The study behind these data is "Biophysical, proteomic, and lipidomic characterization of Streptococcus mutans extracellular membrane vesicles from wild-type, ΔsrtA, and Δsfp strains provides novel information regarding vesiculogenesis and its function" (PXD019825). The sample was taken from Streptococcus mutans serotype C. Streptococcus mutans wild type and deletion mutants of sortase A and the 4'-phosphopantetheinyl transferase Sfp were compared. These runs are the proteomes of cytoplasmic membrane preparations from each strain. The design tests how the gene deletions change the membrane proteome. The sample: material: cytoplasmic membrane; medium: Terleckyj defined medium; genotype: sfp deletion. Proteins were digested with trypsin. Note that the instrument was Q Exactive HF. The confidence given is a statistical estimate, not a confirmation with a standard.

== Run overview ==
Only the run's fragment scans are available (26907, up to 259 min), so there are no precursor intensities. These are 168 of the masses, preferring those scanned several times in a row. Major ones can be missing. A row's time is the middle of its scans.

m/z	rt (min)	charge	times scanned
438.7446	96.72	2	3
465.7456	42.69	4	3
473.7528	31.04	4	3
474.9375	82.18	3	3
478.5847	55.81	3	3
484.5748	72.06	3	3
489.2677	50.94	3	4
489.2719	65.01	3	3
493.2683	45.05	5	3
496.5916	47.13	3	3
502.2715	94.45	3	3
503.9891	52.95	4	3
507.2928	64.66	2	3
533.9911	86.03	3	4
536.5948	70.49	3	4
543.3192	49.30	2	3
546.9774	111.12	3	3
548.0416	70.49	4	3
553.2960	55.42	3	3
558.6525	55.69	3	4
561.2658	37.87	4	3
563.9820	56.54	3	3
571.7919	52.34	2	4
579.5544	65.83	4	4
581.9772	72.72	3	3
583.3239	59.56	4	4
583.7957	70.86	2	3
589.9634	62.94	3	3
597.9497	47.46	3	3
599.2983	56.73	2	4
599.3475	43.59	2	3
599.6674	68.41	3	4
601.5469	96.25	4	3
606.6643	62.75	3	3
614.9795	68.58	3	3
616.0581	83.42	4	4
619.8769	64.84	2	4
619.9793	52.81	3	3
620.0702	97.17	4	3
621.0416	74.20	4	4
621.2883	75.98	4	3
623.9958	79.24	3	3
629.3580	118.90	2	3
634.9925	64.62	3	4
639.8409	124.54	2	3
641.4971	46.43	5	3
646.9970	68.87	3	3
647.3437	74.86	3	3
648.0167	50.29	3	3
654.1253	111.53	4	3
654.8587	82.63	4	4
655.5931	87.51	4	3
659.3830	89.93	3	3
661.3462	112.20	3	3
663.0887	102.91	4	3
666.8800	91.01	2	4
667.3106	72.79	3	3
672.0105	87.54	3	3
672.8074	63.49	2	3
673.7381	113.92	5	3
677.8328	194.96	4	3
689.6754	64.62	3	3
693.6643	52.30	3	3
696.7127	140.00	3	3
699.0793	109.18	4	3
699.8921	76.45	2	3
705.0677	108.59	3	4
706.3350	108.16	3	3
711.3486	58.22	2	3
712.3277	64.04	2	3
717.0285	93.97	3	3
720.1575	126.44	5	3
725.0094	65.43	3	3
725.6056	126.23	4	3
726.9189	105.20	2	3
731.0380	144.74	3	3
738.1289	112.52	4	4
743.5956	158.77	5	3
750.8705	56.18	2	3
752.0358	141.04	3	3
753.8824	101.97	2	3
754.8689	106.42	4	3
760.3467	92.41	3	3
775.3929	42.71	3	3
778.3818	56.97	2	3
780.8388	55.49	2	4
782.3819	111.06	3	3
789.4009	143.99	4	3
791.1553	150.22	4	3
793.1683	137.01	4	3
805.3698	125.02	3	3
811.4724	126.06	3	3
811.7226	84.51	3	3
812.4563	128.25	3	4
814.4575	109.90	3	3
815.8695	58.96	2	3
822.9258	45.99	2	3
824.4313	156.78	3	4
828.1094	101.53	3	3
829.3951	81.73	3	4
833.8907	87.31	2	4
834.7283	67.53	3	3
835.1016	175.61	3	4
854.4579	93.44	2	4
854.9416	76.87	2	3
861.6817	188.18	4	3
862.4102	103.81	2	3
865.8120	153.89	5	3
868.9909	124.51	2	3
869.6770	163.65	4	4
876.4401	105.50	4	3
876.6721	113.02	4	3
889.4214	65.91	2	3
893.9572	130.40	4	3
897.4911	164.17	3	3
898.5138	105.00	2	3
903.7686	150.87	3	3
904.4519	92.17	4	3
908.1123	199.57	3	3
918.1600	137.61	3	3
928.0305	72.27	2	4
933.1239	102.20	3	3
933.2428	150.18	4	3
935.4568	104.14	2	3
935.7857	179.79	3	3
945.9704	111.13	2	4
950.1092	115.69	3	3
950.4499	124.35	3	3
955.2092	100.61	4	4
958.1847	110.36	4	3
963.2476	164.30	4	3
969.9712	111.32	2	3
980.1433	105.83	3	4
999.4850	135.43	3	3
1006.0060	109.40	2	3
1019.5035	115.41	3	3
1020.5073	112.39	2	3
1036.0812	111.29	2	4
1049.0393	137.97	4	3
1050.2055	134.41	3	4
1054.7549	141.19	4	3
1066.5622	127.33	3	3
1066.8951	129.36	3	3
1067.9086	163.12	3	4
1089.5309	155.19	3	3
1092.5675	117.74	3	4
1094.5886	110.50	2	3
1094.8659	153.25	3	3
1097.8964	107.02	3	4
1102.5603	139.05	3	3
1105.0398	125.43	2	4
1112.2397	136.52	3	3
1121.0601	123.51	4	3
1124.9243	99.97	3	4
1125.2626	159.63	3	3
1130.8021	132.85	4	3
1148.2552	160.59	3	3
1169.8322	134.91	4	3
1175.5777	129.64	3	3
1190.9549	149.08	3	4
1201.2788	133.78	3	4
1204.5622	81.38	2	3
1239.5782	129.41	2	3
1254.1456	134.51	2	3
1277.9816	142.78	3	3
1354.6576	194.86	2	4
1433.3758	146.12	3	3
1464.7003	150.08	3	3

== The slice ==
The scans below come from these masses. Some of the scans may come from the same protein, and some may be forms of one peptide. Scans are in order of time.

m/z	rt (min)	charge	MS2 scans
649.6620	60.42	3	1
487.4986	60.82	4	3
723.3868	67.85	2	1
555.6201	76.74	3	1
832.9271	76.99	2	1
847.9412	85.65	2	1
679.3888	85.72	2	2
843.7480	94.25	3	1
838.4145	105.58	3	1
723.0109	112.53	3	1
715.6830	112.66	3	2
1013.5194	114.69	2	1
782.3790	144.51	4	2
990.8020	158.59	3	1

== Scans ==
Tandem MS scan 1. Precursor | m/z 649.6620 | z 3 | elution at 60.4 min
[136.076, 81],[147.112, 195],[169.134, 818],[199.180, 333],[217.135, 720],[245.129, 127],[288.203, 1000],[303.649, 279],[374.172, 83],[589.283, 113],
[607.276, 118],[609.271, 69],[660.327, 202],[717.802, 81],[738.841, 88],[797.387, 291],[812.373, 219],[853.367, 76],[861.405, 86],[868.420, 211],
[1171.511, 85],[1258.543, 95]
Ranked matches:
1) LLPFELDNHAHAGEDIR [high, 90%]
Ion assignments:
288.203	y2
199.180	a2
797.387	y7
812.373	y14++
868.420	y8
660.327	y6
245.129	int(PF)
589.283	y5
738.841	y13++
609.271	y11-NH3++

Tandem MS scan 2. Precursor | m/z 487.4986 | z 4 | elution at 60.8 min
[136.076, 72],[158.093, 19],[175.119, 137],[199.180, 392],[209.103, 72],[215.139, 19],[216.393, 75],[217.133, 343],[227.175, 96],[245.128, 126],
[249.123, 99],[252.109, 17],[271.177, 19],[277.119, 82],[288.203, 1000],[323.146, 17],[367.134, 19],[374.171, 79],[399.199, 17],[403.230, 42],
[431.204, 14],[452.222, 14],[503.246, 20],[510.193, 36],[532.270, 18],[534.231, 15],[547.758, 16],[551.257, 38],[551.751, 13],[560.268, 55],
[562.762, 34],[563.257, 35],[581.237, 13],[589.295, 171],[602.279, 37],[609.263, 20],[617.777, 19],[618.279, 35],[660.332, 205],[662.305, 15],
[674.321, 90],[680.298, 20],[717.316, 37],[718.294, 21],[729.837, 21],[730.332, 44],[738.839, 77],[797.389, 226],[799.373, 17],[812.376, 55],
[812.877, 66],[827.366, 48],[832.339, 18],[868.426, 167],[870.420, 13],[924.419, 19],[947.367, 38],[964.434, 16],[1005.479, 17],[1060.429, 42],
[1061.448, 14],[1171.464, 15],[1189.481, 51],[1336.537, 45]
The same neutral mass as scan 1, at another charge and at about the same time. Shared peaks include that scan's y2, y5, y6, y7, y8, y13++ and y14++.
Ranked matches:
1) LLPFELDNHAHAGEDIR [very high, 99%]
Ion assignments:
288.203	y2
199.180	a2
217.133	int(PF-CO)
797.389	y7
660.332	y6
589.295	y5
868.426	y8
175.119	y1
245.128	int(PF)
249.123	int(FE-CO)
227.175	b2
674.321	y12++
277.119	int(FE)
374.171	int(PFE)
738.839	y13++
209.103	int(HA)
812.877	y14++ M+1
812.376	y14++
560.268	y10++
730.332	y13-NH3++
403.230	y3
551.257	y10-H2O++
602.279	int(PFELD)
729.837	y13-H2O++
609.263	y11-NH3++
503.246	y9++
271.177	y2-NH3
617.777	y11++
158.093	y1-NH3
367.134	int(DNH)
532.270	y4
1005.479	y9
399.199	y7++
252.109	int(NH)
323.146	int(NHA)
551.751	y10-NH3++

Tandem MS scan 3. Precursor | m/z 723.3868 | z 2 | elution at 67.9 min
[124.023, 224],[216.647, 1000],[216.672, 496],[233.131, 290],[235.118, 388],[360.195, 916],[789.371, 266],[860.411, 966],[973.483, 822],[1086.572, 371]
Ranked matches:
1) LVM(ox)ILAEEENIR [high, 90%]
Ion assignments:
860.411	y7
360.195	b3
973.483	y8
1086.572	y9
789.371	y6

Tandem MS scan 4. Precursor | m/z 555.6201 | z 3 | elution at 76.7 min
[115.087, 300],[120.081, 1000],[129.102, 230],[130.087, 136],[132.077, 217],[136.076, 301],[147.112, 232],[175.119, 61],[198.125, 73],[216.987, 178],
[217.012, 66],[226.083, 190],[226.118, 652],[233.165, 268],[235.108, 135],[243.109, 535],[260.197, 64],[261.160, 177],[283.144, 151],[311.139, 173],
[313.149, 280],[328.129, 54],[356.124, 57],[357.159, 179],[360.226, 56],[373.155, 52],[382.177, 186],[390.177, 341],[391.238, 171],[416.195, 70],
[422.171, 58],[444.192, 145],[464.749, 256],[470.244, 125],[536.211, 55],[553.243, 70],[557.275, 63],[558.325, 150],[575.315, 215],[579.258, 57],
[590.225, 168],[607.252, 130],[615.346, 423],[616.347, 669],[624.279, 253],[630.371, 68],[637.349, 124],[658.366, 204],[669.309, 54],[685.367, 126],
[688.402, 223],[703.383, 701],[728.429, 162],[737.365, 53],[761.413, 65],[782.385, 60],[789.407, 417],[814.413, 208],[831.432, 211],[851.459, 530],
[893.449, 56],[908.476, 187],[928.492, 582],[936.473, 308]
Ranked matches:
1) NQFYALPQSPQMLK [very high, 99%]
Ion assignments:
120.081	F immonium
703.383	y6
616.347	y5
226.118	int(PQ)
928.492	y8
243.109	b2
390.177	b3
136.076	Y immonium
313.149	int(PQS)
464.749	y8++
624.279	b5
147.112	y1
129.102	y1-H2O
831.432	y7
814.413	y7-NH3
226.083	b2-NH3
382.177	int(FYA)
357.159	int(PQM)
311.139	int(FY)
391.238	y3
283.144	int(FY-CO)
444.192	int(SPQM)
130.087	y1-NH3
235.108	int(YA)
607.252	b5-NH3
685.367	y6-H2O
470.244	int(PQML)
198.125	int(PQ-CO)
553.243	b4
260.197	y2
536.211	b4-NH3
737.365	b6
373.155	b3-NH3

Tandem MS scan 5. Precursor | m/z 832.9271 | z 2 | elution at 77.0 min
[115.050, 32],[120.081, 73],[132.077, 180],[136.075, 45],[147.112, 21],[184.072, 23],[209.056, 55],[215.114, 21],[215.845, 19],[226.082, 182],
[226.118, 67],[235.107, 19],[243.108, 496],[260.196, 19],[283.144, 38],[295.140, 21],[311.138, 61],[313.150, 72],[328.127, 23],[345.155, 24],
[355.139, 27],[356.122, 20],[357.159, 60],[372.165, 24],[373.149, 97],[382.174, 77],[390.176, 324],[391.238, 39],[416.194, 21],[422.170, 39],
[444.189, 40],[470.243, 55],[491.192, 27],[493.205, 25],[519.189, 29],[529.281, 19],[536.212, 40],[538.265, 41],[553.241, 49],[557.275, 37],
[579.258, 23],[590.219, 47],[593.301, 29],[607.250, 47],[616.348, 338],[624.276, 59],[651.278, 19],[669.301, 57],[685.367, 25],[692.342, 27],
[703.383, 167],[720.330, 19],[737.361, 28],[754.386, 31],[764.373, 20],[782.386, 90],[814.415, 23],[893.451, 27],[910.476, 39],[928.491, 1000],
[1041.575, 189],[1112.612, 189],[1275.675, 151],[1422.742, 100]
Same neutral mass as scan 4, at another charge and at about the same time. Recurring here: scan 4's b5, b6, y1, y2, y3, y5, y6 and y8.
Ranked matches:
1) NQFYALPQSPQMLK [very high, 99%]
Ion assignments:
928.491	y8
243.108	b2
616.348	y5
390.176	b3
1112.612	y10
1041.575	y9
226.082	b2-NH3
703.383	y6
1275.675	y11
1422.742	y12
373.149	b3-NH3
382.174	int(FYA)
120.081	F immonium
313.150	int(PQS)
226.118	int(PQ)
311.138	int(FY)
357.159	int(PQM)
624.276	b5
669.301	int(PQSPQM)
470.243	int(PQML)
553.241	b4
607.250	b5-NH3
136.075	Y immonium
538.265	int(PQSPQ)
536.212	b4-NH3
444.189	int(SPQM)
391.238	y3
910.476	y8-H2O
283.144	int(FY-CO)
737.361	b6
685.367	y6-H2O
372.165	b3-H2O
814.415	y7-NH3
147.112	y1
215.114	a2
295.140	int(PQS-H2O)
235.107	int(YA)
260.196	y2
720.330	b6-NH3

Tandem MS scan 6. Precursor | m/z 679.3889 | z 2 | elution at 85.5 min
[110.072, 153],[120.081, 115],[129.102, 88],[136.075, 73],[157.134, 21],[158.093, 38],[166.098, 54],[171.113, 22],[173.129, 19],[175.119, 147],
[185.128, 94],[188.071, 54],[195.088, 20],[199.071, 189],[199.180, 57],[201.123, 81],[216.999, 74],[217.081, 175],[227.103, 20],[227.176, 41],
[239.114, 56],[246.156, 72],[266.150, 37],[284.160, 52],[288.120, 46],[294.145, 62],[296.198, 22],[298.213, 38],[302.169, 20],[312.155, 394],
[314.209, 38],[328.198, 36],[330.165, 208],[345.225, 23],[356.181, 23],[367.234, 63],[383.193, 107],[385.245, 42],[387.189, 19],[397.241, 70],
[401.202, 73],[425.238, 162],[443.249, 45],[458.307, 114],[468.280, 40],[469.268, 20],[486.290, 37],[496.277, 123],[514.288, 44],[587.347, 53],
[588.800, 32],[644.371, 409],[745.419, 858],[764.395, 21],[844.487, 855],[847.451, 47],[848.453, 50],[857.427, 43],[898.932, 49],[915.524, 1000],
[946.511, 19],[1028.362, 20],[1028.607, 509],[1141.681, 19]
Ranked matches:
1) ESILAVTGEIVAR [very high, 99%]
Ion assignments:
915.524	y9
745.419	y7
844.487	y8
1028.607	y10
644.371	y6
312.155	b3-H2O
330.165	b3
199.071	b2-H2O
217.081	b2
425.238	b4-H2O
175.119	y1
496.277	b5-H2O
458.307	y4
185.128	int(LA)
201.123	int(SI)
401.202	int(TGEI)
246.156	y2
199.180	int(IL-CO)
587.347	y5
288.120	int(TGE)
443.249	b4
514.288	b5
385.245	int(SILA)
227.176	int(IL)
314.209	int(SIL)
158.093	y1-NH3
298.213	int(ILA)
486.290	a5
328.198	y3-NH3
345.225	y3
171.113	int(AV)
296.198	int(SIL-H2O)
157.134	int(LA-CO)
302.169	a3
173.129	int(SI-CO)
387.189	int(VTGE)

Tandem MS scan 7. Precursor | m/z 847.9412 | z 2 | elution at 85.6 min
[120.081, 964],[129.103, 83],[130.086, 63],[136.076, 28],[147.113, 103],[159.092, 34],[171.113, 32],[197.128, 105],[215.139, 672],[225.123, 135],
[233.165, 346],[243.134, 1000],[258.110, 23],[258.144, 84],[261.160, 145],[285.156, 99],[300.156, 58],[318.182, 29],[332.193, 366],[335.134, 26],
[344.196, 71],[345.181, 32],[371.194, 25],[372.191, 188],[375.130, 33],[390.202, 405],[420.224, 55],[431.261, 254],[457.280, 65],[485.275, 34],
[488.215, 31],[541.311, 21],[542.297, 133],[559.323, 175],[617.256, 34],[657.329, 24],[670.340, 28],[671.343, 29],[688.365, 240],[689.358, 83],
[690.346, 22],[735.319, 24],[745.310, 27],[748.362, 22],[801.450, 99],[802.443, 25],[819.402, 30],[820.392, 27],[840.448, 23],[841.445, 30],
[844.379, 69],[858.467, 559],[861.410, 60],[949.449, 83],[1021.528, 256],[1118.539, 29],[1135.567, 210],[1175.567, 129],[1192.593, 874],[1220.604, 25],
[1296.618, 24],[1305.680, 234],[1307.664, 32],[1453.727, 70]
Ranked matches:
1) ELFIGNYGLEQVGQK [very high, 99%]
Ion assignments:
243.134	b2
120.081	F immonium
1192.593	y11
215.139	a2
858.467	y8
390.202	b3
332.193	y3
233.165	int(LF-CO)
1021.528	y9
431.261	y4
688.365	y6
1305.680	y12
1135.567	y10
372.191	b3-H2O
559.323	y5
261.160	int(LF)
225.123	b2-H2O
542.297	b5-H2O
1175.567	y11-NH3
147.113	y1
801.450	y7
285.156	int(IGN)
258.144	y2-NH3
129.103	y1-H2O
130.086	y1-NH3
300.156	int(GLE)
485.275	b4-H2O
171.113	int(IG)
841.445	y8-NH3
819.402	b7-H2O
318.182	int(FIG)
1118.539	b10-H2O
671.343	y6-NH3
136.076	Y immonium
820.392	b7-NH3
335.134	int(GNY)
371.194	int(LEQ)
657.329	b6-NH3
840.448	y8-H2O
258.110	int(EQ)

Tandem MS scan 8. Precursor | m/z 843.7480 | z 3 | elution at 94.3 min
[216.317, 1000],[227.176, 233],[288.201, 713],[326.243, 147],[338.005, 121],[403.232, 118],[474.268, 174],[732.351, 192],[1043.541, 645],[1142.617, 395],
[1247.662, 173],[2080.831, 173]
Ranked matches:
1) NGQGADAM(ox)LESPSLVAEQQLADLR [low, 60%]
Ion assignments:
288.201	y2
1043.541	y9
1142.617	y10
474.268	y4
403.232	y3

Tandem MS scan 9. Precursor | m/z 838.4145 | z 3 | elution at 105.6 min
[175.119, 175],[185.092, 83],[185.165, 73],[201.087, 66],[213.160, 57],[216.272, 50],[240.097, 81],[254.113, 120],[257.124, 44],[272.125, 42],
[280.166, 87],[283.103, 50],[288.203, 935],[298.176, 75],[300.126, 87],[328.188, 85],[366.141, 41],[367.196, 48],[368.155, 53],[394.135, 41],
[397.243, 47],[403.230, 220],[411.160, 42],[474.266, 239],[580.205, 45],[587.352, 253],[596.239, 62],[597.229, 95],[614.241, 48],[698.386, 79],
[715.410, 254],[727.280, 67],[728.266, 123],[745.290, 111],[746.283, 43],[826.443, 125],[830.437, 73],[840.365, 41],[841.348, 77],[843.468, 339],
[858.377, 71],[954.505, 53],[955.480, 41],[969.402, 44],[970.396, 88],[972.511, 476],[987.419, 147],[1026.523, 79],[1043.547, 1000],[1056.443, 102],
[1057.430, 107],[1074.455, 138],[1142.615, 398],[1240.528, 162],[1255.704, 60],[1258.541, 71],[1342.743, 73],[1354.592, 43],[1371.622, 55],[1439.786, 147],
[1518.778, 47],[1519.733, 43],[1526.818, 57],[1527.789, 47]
Ranked matches:
1) NGQGADAMLESPSLVAEQQLADLR [very high, 99%]
Ion assignments:
1043.547	y9
288.203	y2
972.511	y8
1142.615	y10
843.468	y7
715.410	y6
587.352	y5
474.266	y4
403.230	y3
175.119	y1
1240.528	b13-H2O
1439.786	y13
987.419	b10
1074.455	b11
826.443	y7-NH3
728.266	b8-NH3
254.113	int(SPS-H2O)
745.290	b8
1057.430	b11-NH3
1056.443	b11-H2O
597.229	b7-NH3
970.396	b10-NH3
280.166	int(PSL-H2O)
185.092	int(SP)
698.386	y6-NH3
1026.523	y9-NH3
841.348	b9-NH3
298.176	int(PSL)
185.165	int(LV-CO)
1342.743	y12
1258.541	b13
858.377	b9
727.280	b8-H2O
201.087	int(AE)
596.239	b7-H2O
1255.704	y11
213.160	int(LV)
1526.818	y14
1371.622	b14
954.505	y8-H2O
283.103	b3-NH3
397.243	int(PSLV)
257.124	int(QQ)
969.402	b10-H2O
1354.592	b14-NH3
272.125	int(SPS)
411.160	b5-NH3
955.480	y8-NH3
840.365	b9-H2O

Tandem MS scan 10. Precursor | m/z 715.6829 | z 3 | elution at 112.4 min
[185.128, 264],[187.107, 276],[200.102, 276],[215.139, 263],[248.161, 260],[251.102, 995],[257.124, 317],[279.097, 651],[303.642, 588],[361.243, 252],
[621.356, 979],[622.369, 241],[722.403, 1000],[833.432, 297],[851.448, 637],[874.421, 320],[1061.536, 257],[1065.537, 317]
Ranked matches:
1) DYLNQADFIDVETPYLTK [high, 90%]
Ion assignments:
722.403	y6
251.102	a2
621.356	y5
279.097	b2
851.448	y7
1065.537	y9
833.432	y7-H2O
200.102	int(QA)
215.139	int(LT)
248.161	y2
361.243	y3

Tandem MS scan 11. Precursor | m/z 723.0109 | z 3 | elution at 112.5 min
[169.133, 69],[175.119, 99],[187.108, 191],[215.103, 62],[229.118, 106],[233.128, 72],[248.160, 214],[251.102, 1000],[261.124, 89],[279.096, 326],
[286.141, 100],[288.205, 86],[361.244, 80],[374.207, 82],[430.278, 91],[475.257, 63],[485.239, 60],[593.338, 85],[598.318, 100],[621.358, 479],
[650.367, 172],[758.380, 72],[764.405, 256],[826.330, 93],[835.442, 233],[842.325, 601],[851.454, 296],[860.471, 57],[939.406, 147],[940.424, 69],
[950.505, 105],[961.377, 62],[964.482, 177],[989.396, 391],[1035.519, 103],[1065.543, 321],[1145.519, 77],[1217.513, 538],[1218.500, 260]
Relative to scan 10, the neutral mass is about 21.98 Da heavier. Recurring here: scan 10's b2, y2, y3, y5, y7 and y9.
Ranked matches:
1) DYLNQADFIDVETPYLTK, carrying a sodium ion in place of a proton (+21.982 Da) at an undetermined site [high, 90%]
Ion assignments:
251.102	a2
842.325	b7
1217.513	b10
621.358	y5
989.396	b8
279.096	b2
1065.543	y9
851.454	y7
248.160	y2
187.108	int(DV-CO)
229.118	int(ID)
261.124	int(PY)
374.207	int(PYL)
361.244	y3
233.128	int(PY-CO)
475.257	int(FIDV)
215.103	int(DV)

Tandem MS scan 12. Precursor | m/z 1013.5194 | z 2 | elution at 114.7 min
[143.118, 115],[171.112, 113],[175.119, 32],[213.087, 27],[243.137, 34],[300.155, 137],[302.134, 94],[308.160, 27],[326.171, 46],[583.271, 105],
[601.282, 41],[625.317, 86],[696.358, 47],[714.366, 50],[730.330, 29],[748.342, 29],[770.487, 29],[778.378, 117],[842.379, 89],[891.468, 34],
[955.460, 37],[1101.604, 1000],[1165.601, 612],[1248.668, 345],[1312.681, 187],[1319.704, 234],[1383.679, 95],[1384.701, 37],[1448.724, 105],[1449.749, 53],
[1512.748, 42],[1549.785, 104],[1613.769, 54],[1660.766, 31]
Ranked matches:
1) GIELTEAFPIISYAQAM(ox)R [very high, 99%]
Ion assignments:
1101.604	y10-CH4SO
1165.601	y10
1248.668	y11-CH4SO
1319.704	y12-CH4SO
1312.681	y11
300.155	b3
778.378	y7-CH4SO
143.118	a2
171.112	b2
302.134	int(TEA)
842.379	y7
625.317	b6-H2O
714.366	b7
696.358	b7-H2O
1512.748	y13
955.460	y8
891.468	y8-CH4SO
175.119	y1

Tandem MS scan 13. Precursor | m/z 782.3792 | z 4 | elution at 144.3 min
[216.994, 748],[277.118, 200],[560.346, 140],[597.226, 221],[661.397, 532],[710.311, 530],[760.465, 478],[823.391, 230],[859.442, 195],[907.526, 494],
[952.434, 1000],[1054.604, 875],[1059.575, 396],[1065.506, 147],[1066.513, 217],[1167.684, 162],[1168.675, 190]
Ranked matches:
1) DHNTELLELFEAEDGDMIFFVTGSLKR [high, 90%]
Ion assignments:
952.434	b8
1054.604	y9
661.397	y6
710.311	b6
907.526	y8
760.465	y7
823.391	b7
597.226	b5
277.118	int(FE)
1167.684	y10
1065.506	b9
560.346	y5

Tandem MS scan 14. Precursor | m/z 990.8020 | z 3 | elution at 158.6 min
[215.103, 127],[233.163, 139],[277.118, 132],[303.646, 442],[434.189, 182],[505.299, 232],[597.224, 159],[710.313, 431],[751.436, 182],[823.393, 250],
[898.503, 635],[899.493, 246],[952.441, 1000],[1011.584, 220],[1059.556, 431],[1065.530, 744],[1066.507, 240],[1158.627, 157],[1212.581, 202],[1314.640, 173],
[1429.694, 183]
Compared with scan 13, the neutral mass is about 156.10 Da lighter. Shared peaks include scan 13's b5, b6, b7, b8 and b9. Moved by the same mass: scan 13's y6 to 505.299 (y5 here), y8 to 751.436 (y7 here), y9 to 898.503 (y8 here), y10 to 1011.584 (y9 here).
Ranked matches:
1) DHNTELLELFEAEDGDMIFFVTGSLK [high, 90%]
Ion assignments:
952.441	b8
1065.530	b9
898.503	y8
710.313	b6
823.393	b7
505.299	y5
1011.584	y9
1212.581	b10
1429.694	y13
751.436	y7
597.224	b5
277.118	int(FE)

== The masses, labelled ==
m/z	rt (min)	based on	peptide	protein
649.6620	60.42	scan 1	LLPFELDNHAHAGEDIR	aspS1
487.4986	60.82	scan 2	LLPFELDNHAHAGEDIR	aspS1
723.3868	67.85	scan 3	LVM(ox)ILAEEENIR	a variant or close relative of aspS1
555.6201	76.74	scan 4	NQFYALPQSPQMLK	aspS1
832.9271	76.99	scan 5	NQFYALPQSPQMLK	aspS1
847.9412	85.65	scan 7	ELFIGNYGLEQVGQK	aspS1
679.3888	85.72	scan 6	ESILAVTGEIVAR	aspS1
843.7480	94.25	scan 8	NGQGADAM(ox)LESPSLVAEQQLADLR (uncertain)	a variant or close relative of aspS1, if the peptide is right
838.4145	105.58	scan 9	NGQGADAMLESPSLVAEQQLADLR	a variant or close relative of aspS1
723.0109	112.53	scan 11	DYLNQADFIDVETPYLTK with a sodium ion in place of a proton (+21.982 Da); the site is not settled	aspS1
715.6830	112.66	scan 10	DYLNQADFIDVETPYLTK	aspS1
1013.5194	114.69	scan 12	GIELTEAFPIISYAQAM(ox)R	aspS1
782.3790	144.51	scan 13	DHNTELLELFEAEDGDMIFFVTGSLKR	aspS1
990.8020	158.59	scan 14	DHNTELLELFEAEDGDMIFFVTGSLK	aspS1

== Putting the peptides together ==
- Scans 1, 2, 3, 4, 5, 6, 7, 9, 10, 11, 12, 13 and 14: 10 peptides of Aspartate--tRNA(Asp/Asn) ligase (aspS1, Q8DSG3) or of its close relatives. Scan 8 may belong here too.